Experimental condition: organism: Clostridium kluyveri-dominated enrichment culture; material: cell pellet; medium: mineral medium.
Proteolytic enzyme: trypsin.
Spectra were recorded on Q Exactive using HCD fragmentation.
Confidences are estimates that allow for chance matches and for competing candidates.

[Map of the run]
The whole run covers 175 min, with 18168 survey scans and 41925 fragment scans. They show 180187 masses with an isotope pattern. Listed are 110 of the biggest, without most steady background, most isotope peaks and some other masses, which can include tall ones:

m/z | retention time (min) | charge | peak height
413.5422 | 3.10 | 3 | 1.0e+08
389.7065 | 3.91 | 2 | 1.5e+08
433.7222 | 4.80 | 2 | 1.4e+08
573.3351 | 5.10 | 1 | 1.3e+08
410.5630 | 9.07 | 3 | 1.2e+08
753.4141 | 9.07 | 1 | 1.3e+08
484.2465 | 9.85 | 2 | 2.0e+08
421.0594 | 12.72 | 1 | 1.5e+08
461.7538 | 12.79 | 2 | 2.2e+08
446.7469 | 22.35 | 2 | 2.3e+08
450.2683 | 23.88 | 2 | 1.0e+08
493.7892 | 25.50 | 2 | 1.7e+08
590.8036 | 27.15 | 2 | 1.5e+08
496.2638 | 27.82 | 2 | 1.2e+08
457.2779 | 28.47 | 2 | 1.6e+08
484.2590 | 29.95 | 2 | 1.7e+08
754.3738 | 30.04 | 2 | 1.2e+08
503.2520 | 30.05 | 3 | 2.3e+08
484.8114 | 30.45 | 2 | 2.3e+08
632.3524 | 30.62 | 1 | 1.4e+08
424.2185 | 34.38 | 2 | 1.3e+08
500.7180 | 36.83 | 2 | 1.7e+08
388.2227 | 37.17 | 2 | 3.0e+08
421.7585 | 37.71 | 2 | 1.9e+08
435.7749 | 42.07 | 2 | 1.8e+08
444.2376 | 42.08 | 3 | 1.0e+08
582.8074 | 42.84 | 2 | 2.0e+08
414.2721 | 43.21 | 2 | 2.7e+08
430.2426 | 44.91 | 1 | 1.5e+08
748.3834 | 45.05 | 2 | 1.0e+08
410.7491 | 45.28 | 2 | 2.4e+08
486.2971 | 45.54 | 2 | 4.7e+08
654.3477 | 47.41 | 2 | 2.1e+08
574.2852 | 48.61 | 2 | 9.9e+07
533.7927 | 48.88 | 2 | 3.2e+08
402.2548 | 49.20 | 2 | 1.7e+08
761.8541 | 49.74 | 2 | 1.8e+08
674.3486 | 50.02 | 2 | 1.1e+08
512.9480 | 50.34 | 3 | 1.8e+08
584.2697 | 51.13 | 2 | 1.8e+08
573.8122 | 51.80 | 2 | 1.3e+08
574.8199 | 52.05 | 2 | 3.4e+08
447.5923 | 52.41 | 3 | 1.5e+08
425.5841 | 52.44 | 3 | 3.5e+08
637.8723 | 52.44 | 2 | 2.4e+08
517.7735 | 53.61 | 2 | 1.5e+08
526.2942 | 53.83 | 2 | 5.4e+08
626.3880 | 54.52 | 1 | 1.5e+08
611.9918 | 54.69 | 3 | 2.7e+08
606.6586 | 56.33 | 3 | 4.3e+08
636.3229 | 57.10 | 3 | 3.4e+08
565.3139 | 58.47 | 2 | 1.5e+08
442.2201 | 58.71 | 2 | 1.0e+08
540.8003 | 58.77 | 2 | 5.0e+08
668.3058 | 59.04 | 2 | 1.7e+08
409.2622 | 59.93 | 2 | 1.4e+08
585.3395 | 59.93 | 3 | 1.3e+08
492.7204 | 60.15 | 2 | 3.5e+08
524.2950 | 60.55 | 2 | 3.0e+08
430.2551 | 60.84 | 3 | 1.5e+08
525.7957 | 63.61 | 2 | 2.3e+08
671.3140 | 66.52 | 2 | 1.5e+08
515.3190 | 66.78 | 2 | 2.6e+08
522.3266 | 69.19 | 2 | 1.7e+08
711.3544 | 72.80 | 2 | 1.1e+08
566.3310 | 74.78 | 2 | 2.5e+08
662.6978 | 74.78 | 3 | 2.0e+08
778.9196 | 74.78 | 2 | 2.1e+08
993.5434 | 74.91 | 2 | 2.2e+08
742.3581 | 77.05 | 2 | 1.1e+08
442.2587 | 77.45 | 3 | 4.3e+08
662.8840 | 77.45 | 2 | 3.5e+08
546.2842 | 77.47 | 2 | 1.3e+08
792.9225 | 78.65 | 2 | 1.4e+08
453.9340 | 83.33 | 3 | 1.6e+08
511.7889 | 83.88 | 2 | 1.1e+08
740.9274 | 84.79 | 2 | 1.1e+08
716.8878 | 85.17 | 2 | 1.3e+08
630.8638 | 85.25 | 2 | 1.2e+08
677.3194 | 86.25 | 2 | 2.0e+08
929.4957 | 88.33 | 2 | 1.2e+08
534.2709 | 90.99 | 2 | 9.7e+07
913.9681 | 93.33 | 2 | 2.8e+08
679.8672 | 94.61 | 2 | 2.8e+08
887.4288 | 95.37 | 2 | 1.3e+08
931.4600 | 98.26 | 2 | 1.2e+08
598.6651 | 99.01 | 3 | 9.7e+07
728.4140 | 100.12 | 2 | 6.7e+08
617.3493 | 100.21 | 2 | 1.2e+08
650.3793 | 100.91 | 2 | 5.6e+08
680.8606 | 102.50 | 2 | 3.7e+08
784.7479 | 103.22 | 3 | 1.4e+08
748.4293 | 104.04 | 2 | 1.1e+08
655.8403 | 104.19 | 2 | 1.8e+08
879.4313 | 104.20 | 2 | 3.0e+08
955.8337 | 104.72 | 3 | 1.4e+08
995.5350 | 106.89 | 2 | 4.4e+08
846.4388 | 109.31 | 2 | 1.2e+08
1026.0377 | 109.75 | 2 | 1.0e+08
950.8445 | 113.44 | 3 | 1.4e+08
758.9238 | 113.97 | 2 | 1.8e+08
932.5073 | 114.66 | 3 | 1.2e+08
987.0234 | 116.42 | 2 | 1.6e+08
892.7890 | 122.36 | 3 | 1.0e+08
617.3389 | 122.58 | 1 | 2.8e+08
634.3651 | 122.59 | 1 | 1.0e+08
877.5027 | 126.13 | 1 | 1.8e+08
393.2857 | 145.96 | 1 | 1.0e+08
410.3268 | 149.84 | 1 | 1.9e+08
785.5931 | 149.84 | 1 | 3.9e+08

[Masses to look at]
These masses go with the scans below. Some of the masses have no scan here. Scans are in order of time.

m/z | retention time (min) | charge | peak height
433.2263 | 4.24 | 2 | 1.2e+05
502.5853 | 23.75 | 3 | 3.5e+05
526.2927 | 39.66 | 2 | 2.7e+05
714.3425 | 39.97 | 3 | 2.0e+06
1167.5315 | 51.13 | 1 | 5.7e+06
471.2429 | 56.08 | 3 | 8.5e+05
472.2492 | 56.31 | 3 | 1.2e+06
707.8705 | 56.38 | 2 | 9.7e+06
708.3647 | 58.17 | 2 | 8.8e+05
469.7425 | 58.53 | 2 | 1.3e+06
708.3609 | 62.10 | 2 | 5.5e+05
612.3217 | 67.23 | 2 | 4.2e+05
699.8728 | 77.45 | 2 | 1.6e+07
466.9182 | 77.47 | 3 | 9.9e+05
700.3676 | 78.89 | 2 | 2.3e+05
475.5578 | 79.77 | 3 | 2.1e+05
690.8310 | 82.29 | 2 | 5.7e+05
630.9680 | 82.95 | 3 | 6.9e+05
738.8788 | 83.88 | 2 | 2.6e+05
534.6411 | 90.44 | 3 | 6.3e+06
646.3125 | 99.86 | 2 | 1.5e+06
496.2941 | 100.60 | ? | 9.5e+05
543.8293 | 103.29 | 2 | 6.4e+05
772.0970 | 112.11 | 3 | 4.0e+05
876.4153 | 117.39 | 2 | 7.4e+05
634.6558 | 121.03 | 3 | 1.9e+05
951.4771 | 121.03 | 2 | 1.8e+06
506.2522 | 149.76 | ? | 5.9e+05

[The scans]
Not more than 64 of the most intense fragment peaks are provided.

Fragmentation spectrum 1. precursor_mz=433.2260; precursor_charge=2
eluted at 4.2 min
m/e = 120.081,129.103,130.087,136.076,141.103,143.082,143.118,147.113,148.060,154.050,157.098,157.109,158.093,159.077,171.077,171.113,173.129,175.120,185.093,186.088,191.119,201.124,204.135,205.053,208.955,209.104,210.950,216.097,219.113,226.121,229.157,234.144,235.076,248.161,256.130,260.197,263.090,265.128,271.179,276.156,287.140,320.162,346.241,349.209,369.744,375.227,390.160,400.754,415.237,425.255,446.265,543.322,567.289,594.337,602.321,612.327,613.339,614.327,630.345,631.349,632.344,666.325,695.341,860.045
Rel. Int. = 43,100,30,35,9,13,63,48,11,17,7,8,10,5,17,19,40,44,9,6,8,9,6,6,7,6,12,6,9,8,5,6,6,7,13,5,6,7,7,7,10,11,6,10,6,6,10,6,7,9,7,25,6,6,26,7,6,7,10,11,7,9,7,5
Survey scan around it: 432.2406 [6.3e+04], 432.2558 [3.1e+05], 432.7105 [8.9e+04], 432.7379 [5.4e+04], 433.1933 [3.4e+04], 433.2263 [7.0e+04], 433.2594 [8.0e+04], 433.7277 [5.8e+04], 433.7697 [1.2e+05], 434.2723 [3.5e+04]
Labelled peaks: 147.113 -> y1, 248.161 -> y2, 349.209 -> y3, 695.341 -> y6, 171.113 -> b2, 129.103 -> y1-H2O, 130.087 -> y1-NH3, 143.118 -> a2, 271.179 -> a3
Possible identities:
1. GIQAM[Oxidation]TTK, probability 75%

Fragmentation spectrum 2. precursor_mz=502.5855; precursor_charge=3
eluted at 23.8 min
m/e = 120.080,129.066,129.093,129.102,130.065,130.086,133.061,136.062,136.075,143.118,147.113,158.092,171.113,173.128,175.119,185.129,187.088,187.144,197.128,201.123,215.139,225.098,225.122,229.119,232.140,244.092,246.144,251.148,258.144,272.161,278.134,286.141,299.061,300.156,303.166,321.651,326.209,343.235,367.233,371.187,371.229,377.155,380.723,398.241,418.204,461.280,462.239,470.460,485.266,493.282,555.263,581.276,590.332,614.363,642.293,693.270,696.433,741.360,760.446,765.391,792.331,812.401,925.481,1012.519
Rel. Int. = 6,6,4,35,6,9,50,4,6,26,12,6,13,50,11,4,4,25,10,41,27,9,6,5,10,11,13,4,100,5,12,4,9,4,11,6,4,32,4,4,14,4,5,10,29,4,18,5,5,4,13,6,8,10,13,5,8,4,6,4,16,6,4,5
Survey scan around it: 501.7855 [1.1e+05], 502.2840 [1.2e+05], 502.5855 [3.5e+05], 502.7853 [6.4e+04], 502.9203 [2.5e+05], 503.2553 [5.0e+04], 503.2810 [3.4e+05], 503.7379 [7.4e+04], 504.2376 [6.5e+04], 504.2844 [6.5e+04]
Labelled peaks: 175.119 -> y1, 232.140 -> y2, 418.204 -> y4, 555.263 -> y5, 278.134 -> y5^2+, 642.293 -> y6, 321.651 -> y6^2+, 741.360 -> y7, 371.187 -> y7^2+, 812.401 -> y8, 925.481 -> y9, 1012.519 -> y10, 129.066 -> b2, 244.092 -> b3, 581.276 -> b6, 765.391 -> b8, 158.092 -> y1-NH3
Possible identities:
1. AGDIHSIAVSHGEGR, probability 99%

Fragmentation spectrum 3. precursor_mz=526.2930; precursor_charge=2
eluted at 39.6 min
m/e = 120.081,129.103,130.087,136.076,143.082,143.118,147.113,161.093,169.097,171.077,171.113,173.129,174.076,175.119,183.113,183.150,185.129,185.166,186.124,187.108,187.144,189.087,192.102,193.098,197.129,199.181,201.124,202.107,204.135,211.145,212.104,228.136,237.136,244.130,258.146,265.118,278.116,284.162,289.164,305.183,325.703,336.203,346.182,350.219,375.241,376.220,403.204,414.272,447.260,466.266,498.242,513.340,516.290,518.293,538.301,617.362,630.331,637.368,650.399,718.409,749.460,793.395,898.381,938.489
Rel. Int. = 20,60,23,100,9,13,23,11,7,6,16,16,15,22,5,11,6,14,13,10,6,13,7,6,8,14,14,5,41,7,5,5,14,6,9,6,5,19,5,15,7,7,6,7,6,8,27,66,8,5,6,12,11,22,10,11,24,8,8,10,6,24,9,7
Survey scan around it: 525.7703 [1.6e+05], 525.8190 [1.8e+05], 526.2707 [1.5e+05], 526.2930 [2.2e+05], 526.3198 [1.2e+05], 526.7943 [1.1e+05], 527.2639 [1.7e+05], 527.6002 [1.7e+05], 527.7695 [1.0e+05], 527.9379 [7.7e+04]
Labelled peaks: 147.113 -> y1, 204.135 -> y2, 305.183 -> y3, 376.220 -> y4, 447.260 -> y5, 518.293 -> y6, 617.362 -> y7, 718.409 -> y8, 938.489 -> y10, 171.113 -> b2, 129.103 -> y1-H2O, 130.087 -> y1-NH3, 186.124 -> y2-H2O, 187.108 -> y2-NH3, 143.118 -> a2, 244.130 -> int(AAT), 136.076 -> Imm-Y
Possible identities:
1. LGYTVAAATGK, probability 99%
Probable second peptide in the scan: TSIVHVPIGK [z=2] - 189.087 -> b2, 414.272 -> y4, 513.340 -> y5, 538.301 -> b5, 637.368 -> b6, 650.399 -> y6

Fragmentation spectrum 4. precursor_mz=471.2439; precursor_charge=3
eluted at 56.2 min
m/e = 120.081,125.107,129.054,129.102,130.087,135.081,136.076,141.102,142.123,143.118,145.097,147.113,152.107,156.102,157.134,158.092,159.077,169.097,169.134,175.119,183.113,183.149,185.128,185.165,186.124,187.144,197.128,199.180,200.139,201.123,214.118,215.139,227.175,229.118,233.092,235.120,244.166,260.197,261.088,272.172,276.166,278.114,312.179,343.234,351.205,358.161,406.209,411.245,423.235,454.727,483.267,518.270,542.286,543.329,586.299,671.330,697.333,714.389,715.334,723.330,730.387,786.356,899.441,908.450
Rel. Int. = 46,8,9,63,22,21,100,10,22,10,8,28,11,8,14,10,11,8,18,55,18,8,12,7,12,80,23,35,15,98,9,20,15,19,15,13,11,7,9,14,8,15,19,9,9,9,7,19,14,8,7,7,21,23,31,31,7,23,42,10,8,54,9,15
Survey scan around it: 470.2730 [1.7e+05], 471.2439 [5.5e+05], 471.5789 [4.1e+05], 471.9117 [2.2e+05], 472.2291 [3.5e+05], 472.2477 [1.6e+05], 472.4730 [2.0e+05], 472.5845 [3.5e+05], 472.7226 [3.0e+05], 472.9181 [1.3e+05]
Labelled peaks: 147.113 -> y1, 351.205 -> y3, 723.330 -> y6, 908.450 -> y8, 454.727 -> y8^2+, 278.114 -> b2, 129.102 -> y1-H2O, 130.087 -> y1-NH3, 261.088 -> b2-NH3, 120.081 -> Imm-F, 136.076 -> Imm-Y
Possible identities:
1. YNLLGKENEGFK, probability 90%

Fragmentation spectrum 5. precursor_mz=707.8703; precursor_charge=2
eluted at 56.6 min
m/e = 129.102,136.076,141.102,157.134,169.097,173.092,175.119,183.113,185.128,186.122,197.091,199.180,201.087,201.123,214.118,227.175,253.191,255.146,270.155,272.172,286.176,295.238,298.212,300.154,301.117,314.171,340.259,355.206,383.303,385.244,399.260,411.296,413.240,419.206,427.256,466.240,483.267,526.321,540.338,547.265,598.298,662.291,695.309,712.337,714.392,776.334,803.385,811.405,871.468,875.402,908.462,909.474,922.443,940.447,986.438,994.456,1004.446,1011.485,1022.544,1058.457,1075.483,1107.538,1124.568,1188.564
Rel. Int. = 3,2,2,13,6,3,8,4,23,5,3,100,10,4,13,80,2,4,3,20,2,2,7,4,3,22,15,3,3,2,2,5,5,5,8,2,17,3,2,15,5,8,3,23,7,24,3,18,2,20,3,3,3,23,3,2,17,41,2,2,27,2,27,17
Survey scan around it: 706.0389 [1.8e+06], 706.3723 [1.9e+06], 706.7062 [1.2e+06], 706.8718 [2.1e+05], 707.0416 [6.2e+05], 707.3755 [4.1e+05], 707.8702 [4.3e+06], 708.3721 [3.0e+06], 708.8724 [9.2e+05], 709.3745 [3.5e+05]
Labelled peaks: 175.119 -> y1, 272.172 -> y2, 419.206 -> y3, 547.265 -> y4, 662.291 -> y5, 776.334 -> y6, 875.402 -> y7, 1004.446 -> y8, 1075.483 -> y9, 1188.564 -> y10, 227.175 -> b2, 340.259 -> b3, 411.296 -> b4, 540.338 -> b5, 255.146 -> y2-NH3, 355.206 -> y3-CH4SO, 483.267 -> y4-CH4SO, 598.298 -> y5-CH4SO, 712.337 -> y6-CH4SO, 811.405 -> y7-CH4SO, 940.447 -> y8-CH4SO, 986.438 -> y8-H2O, 1011.485 -> y9-CH4SO, 1058.457 -> y9-NH3, 1124.568 -> y10-CH4SO, 199.180 -> a2, 383.303 -> a4, 157.134 -> int(IA-CO), 173.092 -> int(AE-CO), 185.128 -> int(IA), 186.122 -> int(VN-CO), 201.087 -> int(AE), 214.118 -> int(VN), 298.212 -> int(IIA), 300.154 -> int(AEV), 314.171 -> int(IAE), 413.240 -> int(IAEV), 427.256 -> int(IIAE)
Possible identities:
1. LIIAEVNDQM[Oxidation]PR, probability 99%

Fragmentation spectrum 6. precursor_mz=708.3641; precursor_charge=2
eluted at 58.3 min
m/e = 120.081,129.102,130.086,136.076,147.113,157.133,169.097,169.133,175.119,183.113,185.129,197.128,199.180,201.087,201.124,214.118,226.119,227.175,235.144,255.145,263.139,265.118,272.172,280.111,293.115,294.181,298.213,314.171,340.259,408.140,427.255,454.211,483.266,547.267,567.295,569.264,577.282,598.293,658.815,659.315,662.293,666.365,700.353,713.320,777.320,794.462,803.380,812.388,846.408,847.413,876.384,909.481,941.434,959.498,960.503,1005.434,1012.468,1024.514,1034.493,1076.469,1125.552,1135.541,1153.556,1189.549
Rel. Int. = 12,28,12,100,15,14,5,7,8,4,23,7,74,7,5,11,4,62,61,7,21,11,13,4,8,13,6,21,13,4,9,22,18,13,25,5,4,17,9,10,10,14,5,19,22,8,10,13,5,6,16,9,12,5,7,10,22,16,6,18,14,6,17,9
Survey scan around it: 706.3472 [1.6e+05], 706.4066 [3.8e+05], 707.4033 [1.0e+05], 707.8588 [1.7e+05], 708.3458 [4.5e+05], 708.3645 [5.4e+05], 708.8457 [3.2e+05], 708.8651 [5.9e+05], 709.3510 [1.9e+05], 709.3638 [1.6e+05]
Relative to scan 5, the neutral mass is about 0.99 Da heavier. The peaks in common include scan 5's b2, b3, y1, y2, y4 and y5. Shifted by that mass: scan 5's y6 to 777.320, y7 to 876.384, y8 to 1005.434, y9 to 1076.469, y10 to 1189.549.
Labelled peaks: 175.119 -> y1, 272.172 -> y2, 547.267 -> y4, 662.293 -> y5, 777.320 -> y6, 876.384 -> y7, 1005.434 -> y8, 1076.469 -> y9, 1189.549 -> y10, 227.175 -> b2, 340.259 -> b3, 255.145 -> y2-NH3, 483.266 -> y4-CH4SO, 598.293 -> y5-CH4SO, 713.320 -> y6-CH4SO, 812.388 -> y7-CH4SO, 941.434 -> y8-CH4SO, 1012.468 -> y9-CH4SO, 1125.552 -> y10-CH4SO, 199.180 -> a2, 298.213 -> int(IIA), 314.171 -> int(IAE), 427.255 -> int(IIAE)
Possible identities:
1. LIIAEVN[Deamidated]DQM[Oxidation]PR, probability 99%

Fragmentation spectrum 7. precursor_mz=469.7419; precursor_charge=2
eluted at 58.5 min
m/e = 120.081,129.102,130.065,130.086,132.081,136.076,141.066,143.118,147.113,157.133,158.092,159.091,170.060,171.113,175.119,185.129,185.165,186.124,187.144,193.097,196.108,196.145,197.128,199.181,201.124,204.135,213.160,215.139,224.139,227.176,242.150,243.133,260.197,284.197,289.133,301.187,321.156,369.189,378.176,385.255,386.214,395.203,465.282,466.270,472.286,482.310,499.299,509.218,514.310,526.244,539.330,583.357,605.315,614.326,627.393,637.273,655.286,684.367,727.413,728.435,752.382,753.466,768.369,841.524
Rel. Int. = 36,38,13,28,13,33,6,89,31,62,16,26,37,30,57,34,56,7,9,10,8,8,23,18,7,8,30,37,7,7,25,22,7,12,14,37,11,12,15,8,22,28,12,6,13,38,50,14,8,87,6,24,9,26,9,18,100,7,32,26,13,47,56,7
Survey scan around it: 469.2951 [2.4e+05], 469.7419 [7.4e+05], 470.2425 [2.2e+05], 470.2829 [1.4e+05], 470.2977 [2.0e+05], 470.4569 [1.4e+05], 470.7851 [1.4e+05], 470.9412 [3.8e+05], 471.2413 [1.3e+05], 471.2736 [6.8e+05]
Labelled peaks: 175.119 -> y1, 395.203 -> y3, 526.244 -> y4, 655.286 -> y5, 768.369 -> y6, 171.113 -> b2, 284.197 -> b3, 158.092 -> y1-NH3, 321.156 -> y2-NH3, 378.176 -> y3-NH3, 509.218 -> y4-NH3, 637.273 -> y5-H2O, 143.118 -> a2, 136.076 -> Imm-Y
Possible identities:
1. GLIEMGYR, probability 99%

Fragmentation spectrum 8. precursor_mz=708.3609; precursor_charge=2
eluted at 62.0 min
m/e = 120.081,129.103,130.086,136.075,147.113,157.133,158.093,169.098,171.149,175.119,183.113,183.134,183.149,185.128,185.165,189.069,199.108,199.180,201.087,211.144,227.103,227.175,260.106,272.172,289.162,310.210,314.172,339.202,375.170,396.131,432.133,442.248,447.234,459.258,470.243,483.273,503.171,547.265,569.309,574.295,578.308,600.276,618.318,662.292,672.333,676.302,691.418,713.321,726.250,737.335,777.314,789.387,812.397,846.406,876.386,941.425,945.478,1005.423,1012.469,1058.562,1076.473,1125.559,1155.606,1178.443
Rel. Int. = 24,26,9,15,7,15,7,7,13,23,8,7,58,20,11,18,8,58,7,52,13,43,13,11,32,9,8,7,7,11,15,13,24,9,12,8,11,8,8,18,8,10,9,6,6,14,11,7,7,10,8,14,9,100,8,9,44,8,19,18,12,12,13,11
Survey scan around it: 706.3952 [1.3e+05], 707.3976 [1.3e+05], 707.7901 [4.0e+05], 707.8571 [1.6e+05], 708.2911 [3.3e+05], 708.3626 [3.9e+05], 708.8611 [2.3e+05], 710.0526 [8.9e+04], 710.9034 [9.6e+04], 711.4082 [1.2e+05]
Same precursor as scan 6, but 4 min later. Shared peaks include that scan's y1, y2, y4, y5, y6, y7, y8 and y9.
Labelled peaks: 175.119 -> y1, 272.172 -> y2, 547.265 -> y4, 662.292 -> y5, 777.314 -> y6, 876.386 -> y7, 1005.423 -> y8, 1076.473 -> y9, 227.175 -> b2, 158.093 -> y1-NH3, 713.321 -> y6-CH4SO, 941.425 -> y8-CH4SO, 1012.469 -> y9-CH4SO, 1125.559 -> y10-CH4SO, 199.180 -> a2
Possible identities:
1. LIIAEVN[Deamidated]DQM[Oxidation]PR, probability 99%

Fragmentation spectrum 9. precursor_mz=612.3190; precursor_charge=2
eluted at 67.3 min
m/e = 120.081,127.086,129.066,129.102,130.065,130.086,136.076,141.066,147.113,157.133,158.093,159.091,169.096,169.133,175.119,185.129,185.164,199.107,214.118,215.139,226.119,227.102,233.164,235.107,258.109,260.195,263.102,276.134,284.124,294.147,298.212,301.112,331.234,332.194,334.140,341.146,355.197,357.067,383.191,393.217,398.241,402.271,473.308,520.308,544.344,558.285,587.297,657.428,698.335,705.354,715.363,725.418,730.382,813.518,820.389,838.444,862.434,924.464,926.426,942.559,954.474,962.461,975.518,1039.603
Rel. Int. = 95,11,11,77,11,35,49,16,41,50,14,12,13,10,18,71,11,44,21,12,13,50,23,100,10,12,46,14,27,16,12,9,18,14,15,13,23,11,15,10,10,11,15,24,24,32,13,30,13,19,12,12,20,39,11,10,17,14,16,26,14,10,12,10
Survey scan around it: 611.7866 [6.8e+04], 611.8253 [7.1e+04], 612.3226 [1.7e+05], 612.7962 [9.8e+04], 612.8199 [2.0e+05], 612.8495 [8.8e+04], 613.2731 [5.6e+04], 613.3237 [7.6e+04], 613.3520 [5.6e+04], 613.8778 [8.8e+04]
Labelled peaks: 147.113 -> y1, 294.147 -> y2, 393.217 -> y3, 926.426 -> y7, 185.129 -> b2, 298.212 -> b3, 129.102 -> y1-H2O, 130.086 -> y1-NH3, 276.134 -> y2-H2O, 715.363 -> y6-CH4SO, 862.434 -> y7-CH4SO, 975.518 -> y8-CH4SO, 157.133 -> a2, 332.194 -> int(ALF), 120.081 -> Imm-F
Possible identities:
1. IALFQEEVM[Oxidation]K, probability 60%

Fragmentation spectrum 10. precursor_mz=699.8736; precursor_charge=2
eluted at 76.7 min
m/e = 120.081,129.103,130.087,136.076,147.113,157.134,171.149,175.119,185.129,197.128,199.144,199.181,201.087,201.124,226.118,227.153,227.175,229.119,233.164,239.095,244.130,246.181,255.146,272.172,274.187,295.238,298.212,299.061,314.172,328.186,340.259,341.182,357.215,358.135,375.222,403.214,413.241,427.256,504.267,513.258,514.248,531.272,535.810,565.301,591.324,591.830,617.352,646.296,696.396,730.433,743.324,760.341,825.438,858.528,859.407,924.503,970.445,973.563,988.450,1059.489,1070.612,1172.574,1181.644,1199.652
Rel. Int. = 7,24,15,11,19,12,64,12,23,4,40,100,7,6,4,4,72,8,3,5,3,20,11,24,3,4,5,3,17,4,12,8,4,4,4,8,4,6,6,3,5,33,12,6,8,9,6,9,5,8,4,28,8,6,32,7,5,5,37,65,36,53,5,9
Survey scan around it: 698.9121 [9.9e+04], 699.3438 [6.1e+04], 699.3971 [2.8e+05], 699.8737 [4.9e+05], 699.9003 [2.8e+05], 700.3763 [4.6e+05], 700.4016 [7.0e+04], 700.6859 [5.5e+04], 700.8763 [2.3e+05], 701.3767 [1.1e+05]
Against scan 5, the neutral mass is about 15.99 Da lighter. Shared peaks include that scan's b2, b3, y1 and y2. Moved by the same mass: scan 5's y3 to 403.214, y4 to 531.272, y5 to 646.296, y6 to 760.341, y7 to 859.407.
Labelled peaks: 175.119 -> y1, 272.172 -> y2, 403.214 -> y3, 531.272 -> y4, 646.296 -> y5, 760.341 -> y6, 859.407 -> y7, 988.450 -> y8, 1059.489 -> y9, 1172.574 -> y10, 227.175 -> b2, 340.259 -> b3, 255.146 -> y2-NH3, 513.258 -> y4-H2O, 514.248 -> y4-NH3, 970.445 -> y8-H2O, 199.181 -> a2, 157.134 -> int(IA-CO), 185.129 -> int(IA), 201.087 -> int(AE), 201.124 -> int(EV-CO), 229.119 -> int(EV), 298.212 -> int(IIA), 314.172 -> int(IAE), 358.135 -> int(NDQ), 413.241 -> int(IAEV), 427.256 -> int(IIAE)
Possible identities:
1. LIIAEVNDQMPR, probability 99%

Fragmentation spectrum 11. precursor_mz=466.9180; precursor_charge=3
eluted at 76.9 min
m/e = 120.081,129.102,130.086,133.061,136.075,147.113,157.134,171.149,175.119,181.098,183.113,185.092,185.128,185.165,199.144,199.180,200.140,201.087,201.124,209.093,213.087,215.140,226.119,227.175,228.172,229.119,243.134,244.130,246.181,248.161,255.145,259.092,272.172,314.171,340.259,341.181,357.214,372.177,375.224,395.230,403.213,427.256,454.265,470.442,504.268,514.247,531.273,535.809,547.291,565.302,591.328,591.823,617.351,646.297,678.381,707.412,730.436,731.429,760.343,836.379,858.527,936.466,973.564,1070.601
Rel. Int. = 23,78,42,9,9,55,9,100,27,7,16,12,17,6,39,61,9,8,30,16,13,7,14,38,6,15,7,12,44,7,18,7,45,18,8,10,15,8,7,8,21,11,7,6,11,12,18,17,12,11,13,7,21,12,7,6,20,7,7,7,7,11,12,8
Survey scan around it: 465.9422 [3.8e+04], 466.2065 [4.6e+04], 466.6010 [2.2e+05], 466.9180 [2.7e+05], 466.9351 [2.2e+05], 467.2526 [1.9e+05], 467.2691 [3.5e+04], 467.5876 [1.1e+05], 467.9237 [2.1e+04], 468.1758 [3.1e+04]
The same neutral mass as scan 10, at another charge and at about the same time. Recurring here: scan 10's b2, b3, y1, y2, y3, y4, y5 and y6.
Labelled peaks: 175.119 -> y1, 272.172 -> y2, 403.213 -> y3, 531.273 -> y4, 646.297 -> y5, 760.343 -> y6, 227.175 -> b2, 340.259 -> b3, 255.145 -> y2-NH3, 514.247 -> y4-NH3, 199.180 -> a2, 314.171 -> int(IAE), 427.256 -> int(IIAE)
Possible identities:
1. LIIAEVNDQMPR, probability 99%

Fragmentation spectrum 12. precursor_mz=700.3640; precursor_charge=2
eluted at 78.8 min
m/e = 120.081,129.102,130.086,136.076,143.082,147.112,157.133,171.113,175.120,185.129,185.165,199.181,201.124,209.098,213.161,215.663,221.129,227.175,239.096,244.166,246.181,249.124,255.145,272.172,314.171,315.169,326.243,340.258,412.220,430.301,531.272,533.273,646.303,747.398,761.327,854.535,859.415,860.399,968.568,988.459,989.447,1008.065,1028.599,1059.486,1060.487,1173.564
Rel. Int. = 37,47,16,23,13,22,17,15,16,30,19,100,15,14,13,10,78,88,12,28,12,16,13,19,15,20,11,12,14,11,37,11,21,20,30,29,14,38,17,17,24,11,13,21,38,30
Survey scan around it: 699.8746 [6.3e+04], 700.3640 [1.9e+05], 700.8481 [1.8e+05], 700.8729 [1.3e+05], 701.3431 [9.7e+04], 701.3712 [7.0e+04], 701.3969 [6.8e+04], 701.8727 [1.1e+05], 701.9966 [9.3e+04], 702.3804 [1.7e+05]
Relative to scan 10, this peptide measures about 0.98 Da heavier. The peaks in common include that scan's b2, b3, y1, y2, y4 and y5. Shifted by that mass: scan 10's y6 to 761.327, y7 to 860.399, y8 to 989.447, y9 to 1060.487, y10 to 1173.564.
Labelled peaks: 175.120 -> y1, 272.172 -> y2, 531.272 -> y4, 646.303 -> y5, 761.327 -> y6, 860.399 -> y7, 989.447 -> y8, 1060.487 -> y9, 1173.564 -> y10, 227.175 -> b2, 340.258 -> b3, 255.145 -> y2-NH3, 199.181 -> a2, 157.133 -> int(IA-CO), 185.129 -> int(IA), 314.171 -> int(IAE)
Possible identities:
1. LIIAEVN[Deamidated]DQMPR, probability 99%

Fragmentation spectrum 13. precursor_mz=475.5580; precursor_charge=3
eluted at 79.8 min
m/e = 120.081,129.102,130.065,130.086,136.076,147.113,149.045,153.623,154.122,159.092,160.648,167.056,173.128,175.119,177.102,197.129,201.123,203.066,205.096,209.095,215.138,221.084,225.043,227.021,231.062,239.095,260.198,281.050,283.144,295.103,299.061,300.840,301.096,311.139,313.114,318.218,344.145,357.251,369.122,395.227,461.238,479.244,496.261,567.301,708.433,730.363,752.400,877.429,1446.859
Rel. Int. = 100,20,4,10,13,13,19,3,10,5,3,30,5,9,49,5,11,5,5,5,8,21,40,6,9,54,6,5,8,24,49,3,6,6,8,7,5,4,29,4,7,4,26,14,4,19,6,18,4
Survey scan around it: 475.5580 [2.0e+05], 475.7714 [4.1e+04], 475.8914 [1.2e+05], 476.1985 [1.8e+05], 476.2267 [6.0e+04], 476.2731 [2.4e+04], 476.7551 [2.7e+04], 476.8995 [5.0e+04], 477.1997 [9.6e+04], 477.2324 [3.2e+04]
Labelled peaks: 175.119 -> y1, 496.261 -> y4, 567.301 -> y5, 730.363 -> y6, 877.429 -> y7, 205.096 -> b2, 177.102 -> a2, 344.145 -> int(DDI), 120.081 -> Imm-F, 136.076 -> Imm-Y
Possible identities:
1. GFDDIFYAPHSR, probability 99%

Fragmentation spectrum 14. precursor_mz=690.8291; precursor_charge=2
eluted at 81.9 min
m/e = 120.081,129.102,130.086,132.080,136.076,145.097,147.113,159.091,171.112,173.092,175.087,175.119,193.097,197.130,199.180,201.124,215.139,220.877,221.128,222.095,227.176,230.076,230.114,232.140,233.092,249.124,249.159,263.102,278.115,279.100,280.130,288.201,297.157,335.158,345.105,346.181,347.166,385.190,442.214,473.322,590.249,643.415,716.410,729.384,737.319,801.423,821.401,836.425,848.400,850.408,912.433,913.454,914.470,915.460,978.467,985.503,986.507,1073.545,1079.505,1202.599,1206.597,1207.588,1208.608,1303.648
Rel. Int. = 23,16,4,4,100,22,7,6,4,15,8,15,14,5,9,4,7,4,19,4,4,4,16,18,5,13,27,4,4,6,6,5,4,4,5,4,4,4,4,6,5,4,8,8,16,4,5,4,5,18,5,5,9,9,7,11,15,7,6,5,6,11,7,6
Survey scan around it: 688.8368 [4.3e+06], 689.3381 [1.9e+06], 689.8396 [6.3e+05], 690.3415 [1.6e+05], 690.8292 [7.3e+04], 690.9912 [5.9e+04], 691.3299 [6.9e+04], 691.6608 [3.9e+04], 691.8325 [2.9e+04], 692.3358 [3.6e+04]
Labelled peaks: 175.119 -> y1, 232.140 -> y2, 347.166 -> y3, 590.249 -> y5, 737.319 -> y6, 850.408 -> y7, 978.467 -> y8, 1079.505 -> y9, 171.112 -> b2, 385.190 -> b4-H2O, 120.081 -> Imm-F
Possible identities:
1. LGMTQIFNEN[Deamidated]GR, probability 85%
2. LGMTQIFN[Deamidated]ENGR, probability 10%

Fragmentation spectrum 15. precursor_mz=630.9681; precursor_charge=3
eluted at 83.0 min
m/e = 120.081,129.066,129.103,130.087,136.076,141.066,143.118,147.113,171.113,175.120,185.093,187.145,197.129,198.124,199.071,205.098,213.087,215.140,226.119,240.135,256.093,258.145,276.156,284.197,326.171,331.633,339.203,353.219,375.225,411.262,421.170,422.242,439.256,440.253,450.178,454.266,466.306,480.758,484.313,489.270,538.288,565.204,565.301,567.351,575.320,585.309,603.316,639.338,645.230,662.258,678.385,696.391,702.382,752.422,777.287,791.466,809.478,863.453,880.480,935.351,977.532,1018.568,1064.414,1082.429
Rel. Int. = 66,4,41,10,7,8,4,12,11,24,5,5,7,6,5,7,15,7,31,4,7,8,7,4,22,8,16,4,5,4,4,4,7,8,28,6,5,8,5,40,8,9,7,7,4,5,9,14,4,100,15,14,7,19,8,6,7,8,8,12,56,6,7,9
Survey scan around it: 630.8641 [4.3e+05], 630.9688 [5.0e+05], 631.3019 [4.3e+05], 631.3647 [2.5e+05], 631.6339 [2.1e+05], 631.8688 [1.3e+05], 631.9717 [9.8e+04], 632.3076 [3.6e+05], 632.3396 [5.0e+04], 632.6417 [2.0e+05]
Labelled peaks: 175.120 -> y1, 450.178 -> y3, 565.204 -> y4, 662.258 -> y5, 331.633 -> y5^2+, 777.287 -> y6, 935.351 -> y8, 1082.429 -> y9, 696.391 -> b6, 809.478 -> b7, 645.230 -> y5-NH3, 1064.414 -> y9-H2O, 353.219 -> b3-H2O, 565.301 -> b5-H2O, 678.385 -> b6-H2O, 791.466 -> b7-H2O, 215.140 -> a2, 185.093 -> int(PD-CO), 205.098 -> int(FG), 213.087 -> int(PD), 326.171 -> int(PDI), 421.170 -> int(FGTD), 439.256 -> int(PDII), 454.266 -> int(LKPD), 489.270 -> int(DIIF), 120.081 -> Imm-F
Possible identities:
1. ELKPDIIFGTDPDC[Carbamidomethyl]DR, probability 98%
Probable second peptide in the scan: LGIPQITYVEK [z=2] - 147.113 -> y1, 171.113 -> b2, 276.156 -> y2, 284.197 -> b3, 375.225 -> y3, 538.288 -> y4, 639.338 -> y5, 752.422 -> y6, 880.480 -> y7, 977.532 -> y8

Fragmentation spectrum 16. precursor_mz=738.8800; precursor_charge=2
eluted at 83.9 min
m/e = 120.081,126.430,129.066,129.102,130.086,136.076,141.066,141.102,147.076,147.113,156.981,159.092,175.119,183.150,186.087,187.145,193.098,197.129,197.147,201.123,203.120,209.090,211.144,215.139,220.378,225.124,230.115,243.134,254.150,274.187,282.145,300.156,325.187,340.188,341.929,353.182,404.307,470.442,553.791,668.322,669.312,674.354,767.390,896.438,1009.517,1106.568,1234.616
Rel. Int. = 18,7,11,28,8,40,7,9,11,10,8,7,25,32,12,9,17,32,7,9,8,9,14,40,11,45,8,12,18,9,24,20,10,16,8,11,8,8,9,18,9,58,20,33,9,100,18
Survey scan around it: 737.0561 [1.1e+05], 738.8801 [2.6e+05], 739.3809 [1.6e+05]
Labelled peaks: 175.119 -> y1, 274.187 -> y2, 668.322 -> y5, 767.390 -> y6, 896.438 -> y7, 1009.517 -> y8, 1106.568 -> y9, 553.791 -> y9^2+, 1234.616 -> y11, 674.354 -> y12^2+, 243.134 -> b2, 300.156 -> b3, 225.124 -> b2-H2O, 282.145 -> b3-H2O, 353.182 -> b4-H2O, 215.139 -> a2, 129.066 -> int(GA), 183.150 -> int(PL-CO), 211.144 -> int(PL), 340.188 -> int(PLE), 136.076 -> Imm-Y
Possible identities:
1. EIGAPLEVC[Carbamidomethyl]YAVR, probability 99%

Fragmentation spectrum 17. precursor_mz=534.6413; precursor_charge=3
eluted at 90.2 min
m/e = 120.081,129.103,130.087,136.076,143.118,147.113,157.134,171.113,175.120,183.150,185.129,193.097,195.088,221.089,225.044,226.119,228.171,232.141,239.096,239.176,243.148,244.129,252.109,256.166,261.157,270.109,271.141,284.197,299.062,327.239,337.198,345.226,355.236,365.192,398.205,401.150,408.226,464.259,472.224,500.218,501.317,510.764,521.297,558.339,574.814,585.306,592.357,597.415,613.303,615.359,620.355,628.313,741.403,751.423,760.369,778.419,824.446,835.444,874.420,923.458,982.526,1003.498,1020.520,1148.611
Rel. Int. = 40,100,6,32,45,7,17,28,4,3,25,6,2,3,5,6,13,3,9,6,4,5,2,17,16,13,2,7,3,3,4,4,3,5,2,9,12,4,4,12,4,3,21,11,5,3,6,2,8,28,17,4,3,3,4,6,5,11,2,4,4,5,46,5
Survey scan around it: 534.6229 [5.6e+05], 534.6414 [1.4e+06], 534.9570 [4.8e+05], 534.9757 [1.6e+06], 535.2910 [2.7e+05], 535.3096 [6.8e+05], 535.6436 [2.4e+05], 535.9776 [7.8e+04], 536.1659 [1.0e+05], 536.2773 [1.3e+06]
Labelled peaks: 147.113 -> y1, 615.359 -> y5, 1148.611 -> y10, 574.814 -> y10^2+, 171.113 -> b2, 284.197 -> b3, 355.236 -> b4, 129.103 -> y1-H2O, 130.087 -> y1-NH3, 143.118 -> a2, 327.239 -> a4, 120.081 -> Imm-F
Possible identities:
1. GILAVGTDLFHIFAK, probability 65%
Probable second peptide in the scan: HGGIVGVFGYGGGVIGR [z=3] - 175.120 -> y1, 195.088 -> b2, 232.141 -> y2, 252.109 -> b3, 345.226 -> y3, 365.192 -> b4, 464.259 -> b5, 501.317 -> y5, 558.339 -> y6, 620.355 -> b7, 778.419 -> y8, 824.446 -> b9, 835.444 -> y9

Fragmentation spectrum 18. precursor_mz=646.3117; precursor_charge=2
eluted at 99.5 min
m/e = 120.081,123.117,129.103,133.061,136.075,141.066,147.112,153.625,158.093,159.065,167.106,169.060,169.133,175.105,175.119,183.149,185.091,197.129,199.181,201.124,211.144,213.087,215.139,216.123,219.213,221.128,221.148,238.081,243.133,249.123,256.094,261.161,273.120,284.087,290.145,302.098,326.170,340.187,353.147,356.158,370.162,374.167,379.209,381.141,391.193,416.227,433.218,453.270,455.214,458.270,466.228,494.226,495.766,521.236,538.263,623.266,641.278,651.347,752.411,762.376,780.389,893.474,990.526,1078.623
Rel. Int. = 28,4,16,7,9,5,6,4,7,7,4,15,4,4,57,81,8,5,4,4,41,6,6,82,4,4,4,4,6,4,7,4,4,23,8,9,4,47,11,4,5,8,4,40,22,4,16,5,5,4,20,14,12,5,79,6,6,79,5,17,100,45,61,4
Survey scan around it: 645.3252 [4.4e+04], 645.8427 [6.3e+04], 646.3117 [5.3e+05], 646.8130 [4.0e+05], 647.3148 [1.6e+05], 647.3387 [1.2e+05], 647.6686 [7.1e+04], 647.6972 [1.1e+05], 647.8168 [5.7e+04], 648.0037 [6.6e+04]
Labelled peaks: 175.119 -> y1, 290.145 -> y2, 391.193 -> y3, 538.263 -> y4, 651.347 -> y5, 780.389 -> y6, 893.474 -> y7, 990.526 -> y8, 495.766 -> y8^2+, 302.098 -> b3, 641.278 -> b6, 158.093 -> y1-NH3, 273.120 -> y2-NH3, 374.167 -> y3-NH3, 521.236 -> y4-NH3, 762.376 -> y6-H2O, 169.060 -> b2-H2O, 284.087 -> b3-H2O, 381.141 -> b4-H2O, 494.226 -> b5-H2O, 623.266 -> b6-H2O, 183.149 -> int(PL-CO), 185.091 -> int(DP-CO), 211.144 -> int(PL), 213.087 -> int(DP), 215.139 -> int(LE-CO), 221.128 -> int(FT-CO), 243.133 -> int(LE), 249.123 -> int(FT), 261.161 -> int(IF), 326.170 -> int(DPL), 340.187 -> int(PLE), 453.270 -> int(PLEI), 455.214 -> int(DPLE), 120.081 -> Imm-F
Possible identities:
1. EGDPLEIFTDR, probability 99%

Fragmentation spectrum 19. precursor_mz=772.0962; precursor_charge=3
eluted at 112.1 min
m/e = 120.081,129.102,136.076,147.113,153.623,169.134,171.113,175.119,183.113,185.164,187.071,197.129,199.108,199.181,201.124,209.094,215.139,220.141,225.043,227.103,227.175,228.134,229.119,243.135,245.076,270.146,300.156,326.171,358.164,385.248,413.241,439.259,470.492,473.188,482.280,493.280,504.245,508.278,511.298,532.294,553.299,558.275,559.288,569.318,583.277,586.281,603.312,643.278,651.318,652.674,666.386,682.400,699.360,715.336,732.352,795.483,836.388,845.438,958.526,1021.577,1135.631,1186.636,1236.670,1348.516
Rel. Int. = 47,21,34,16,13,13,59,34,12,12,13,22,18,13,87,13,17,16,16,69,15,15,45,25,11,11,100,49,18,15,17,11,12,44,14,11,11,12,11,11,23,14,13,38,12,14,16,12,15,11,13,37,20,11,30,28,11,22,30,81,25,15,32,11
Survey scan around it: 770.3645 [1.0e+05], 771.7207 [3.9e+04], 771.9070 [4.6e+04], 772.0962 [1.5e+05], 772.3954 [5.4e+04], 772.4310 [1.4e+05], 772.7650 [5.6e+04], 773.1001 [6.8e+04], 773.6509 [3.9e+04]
Labelled peaks: 175.119 -> y1, 482.280 -> y4, 569.318 -> y5, 682.400 -> y6, 795.483 -> y7, 1021.577 -> y9, 511.298 -> y9^2+, 1135.631 -> y10, 1236.670 -> y11, 171.113 -> b2, 300.156 -> b3, 413.241 -> b4, 666.386 -> y12-H2O^2+, 385.248 -> a4, 326.171 -> int(PEV), 439.259 -> int(LPEV), 553.299 -> int(PEVLN)
Possible identities:
1. LGELPEVLNITNPEIISGIHR, probability 99%

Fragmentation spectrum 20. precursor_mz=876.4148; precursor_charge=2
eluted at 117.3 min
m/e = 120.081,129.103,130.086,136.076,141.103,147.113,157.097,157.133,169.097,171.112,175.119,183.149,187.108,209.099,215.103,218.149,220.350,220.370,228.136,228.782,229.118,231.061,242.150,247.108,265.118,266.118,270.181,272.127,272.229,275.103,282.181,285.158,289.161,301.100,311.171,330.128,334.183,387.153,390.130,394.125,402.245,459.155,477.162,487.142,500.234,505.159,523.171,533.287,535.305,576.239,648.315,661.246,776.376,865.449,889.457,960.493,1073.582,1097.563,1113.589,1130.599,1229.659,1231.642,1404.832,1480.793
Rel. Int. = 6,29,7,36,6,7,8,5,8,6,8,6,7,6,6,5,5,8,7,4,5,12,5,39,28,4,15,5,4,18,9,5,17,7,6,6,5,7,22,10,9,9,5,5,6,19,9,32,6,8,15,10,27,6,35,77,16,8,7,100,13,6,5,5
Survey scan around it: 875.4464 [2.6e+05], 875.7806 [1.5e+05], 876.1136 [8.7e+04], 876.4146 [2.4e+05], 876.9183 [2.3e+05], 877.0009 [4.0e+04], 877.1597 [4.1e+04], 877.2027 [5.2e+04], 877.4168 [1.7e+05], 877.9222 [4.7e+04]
Labelled peaks: 175.119 -> y1, 289.161 -> y3, 402.245 -> y4, 533.287 -> y5, 648.315 -> y6, 776.376 -> y7, 889.457 -> y8, 960.493 -> y9, 1073.582 -> y10, 1130.599 -> y11, 1229.659 -> y12, 523.171 -> b4, 1113.589 -> y11-NH3, 275.103 -> b2-H2O, 390.130 -> b3-H2O, 505.159 -> b4-H2O, 661.246 -> b6-H2O, 265.118 -> a2, 129.103 -> int(VG-CO), 157.097 -> int(VG), 171.112 -> int(GL), 187.108 -> int(DV-CO), 215.103 -> int(DV), 228.136 -> int(LGG), 231.061 -> int(DD), 242.150 -> int(IQ), 270.181 -> int(VGL), 272.127 -> int(DVG), 330.128 -> int(DDV), 387.153 -> int(DDVG), 394.125 -> int(YDD), 136.076 -> Imm-Y
Possible identities:
1. EYDDVGLAIQDMLGGR, probability 99%

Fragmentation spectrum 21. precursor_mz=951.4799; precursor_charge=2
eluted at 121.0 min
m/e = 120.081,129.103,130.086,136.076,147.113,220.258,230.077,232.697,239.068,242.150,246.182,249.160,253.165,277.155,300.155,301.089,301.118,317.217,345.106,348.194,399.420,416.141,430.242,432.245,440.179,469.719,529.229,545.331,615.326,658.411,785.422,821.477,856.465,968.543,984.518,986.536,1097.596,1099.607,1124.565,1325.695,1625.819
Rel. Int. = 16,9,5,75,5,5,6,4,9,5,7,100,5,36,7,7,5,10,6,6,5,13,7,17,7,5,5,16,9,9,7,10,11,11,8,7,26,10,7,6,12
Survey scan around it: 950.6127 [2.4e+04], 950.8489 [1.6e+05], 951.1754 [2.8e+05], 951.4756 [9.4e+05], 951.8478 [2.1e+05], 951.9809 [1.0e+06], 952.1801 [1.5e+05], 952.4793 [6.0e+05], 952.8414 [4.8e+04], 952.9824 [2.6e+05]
Labelled peaks: 147.113 -> y1, 246.182 -> y2, 317.217 -> y3, 432.245 -> y4, 545.331 -> y5, 658.411 -> y6, 821.477 -> y7, 968.543 -> y8, 1097.596 -> y9, 1325.695 -> y11, 1625.819 -> y14, 277.155 -> b2, 348.194 -> b3, 129.103 -> y1-H2O, 130.086 -> y1-NH3, 249.160 -> a2, 230.077 -> int(DN), 300.155 -> int(IAD), 345.106 -> int(DND), 416.141 -> int(ADND), 440.179 -> int(EFY), 120.081 -> Imm-F, 136.076 -> Imm-Y
Possible identities:
1. YIADNDIEFYILDAVK, probability 99%

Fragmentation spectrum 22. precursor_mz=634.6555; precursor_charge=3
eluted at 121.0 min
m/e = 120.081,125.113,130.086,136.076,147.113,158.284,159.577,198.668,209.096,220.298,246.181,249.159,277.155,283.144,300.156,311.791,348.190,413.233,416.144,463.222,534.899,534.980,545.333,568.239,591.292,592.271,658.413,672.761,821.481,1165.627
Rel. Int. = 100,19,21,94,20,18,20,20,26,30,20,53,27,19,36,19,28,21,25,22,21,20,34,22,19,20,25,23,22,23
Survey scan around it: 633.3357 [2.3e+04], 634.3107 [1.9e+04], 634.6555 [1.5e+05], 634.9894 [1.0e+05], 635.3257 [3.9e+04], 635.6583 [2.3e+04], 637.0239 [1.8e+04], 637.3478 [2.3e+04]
Same neutral mass as scan 21, at another charge and at about the same time. Recurring here: that scan's b2, b3, y1, y2, y5, y6 and y7.
Labelled peaks: 147.113 -> y1, 246.181 -> y2, 545.333 -> y5, 658.413 -> y6, 821.481 -> y7, 277.155 -> b2, 348.190 -> b3, 463.222 -> b4, 130.086 -> y1-NH3, 249.159 -> a2, 300.156 -> int(IAD), 416.144 -> int(ADND), 120.081 -> Imm-F, 136.076 -> Imm-Y
Possible identities:
1. YIADNDIEFYILDAVK, probability 99%

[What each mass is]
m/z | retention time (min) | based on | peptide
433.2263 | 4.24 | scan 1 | GIQAM[Oxidation]TTK (uncertain)
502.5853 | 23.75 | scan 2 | AGDIHSIAVSHGEGR
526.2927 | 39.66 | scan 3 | LGYTVAAATGK
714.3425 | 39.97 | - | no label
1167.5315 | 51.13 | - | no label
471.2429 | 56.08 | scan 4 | YNLLGKENEGFK
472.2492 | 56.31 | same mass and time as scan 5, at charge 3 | LIIAEVNDQM[Oxidation]PR
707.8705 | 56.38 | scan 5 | LIIAEVNDQM[Oxidation]PR
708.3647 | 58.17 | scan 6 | LIIAEVN[Deamidated]DQM[Oxidation]PR
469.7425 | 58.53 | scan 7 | GLIEMGYR
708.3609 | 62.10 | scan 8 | LIIAEVN[Deamidated]DQM[Oxidation]PR
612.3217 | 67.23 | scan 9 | IALFQEEVM[Oxidation]K (uncertain)
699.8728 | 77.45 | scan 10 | LIIAEVNDQMPR
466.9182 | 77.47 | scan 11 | LIIAEVNDQMPR
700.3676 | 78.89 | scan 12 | LIIAEVN[Deamidated]DQMPR
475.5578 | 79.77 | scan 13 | GFDDIFYAPHSR
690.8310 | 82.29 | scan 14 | LGMTQIFNEN[Deamidated]GR (site uncertain)
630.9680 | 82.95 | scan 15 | ELKPDIIFGTDPDC[Carbamidomethyl]DR
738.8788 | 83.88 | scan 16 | EIGAPLEVC[Carbamidomethyl]YAVR
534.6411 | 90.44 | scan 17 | GILAVGTDLFHIFAK (uncertain)
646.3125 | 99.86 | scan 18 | EGDPLEIFTDR
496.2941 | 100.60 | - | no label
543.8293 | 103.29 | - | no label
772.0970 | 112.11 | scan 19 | LGELPEVLNITNPEIISGIHR
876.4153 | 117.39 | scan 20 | EYDDVGLAIQDMLGGR
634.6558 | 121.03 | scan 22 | YIADNDIEFYILDAVK
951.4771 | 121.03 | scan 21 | YIADNDIEFYILDAVK
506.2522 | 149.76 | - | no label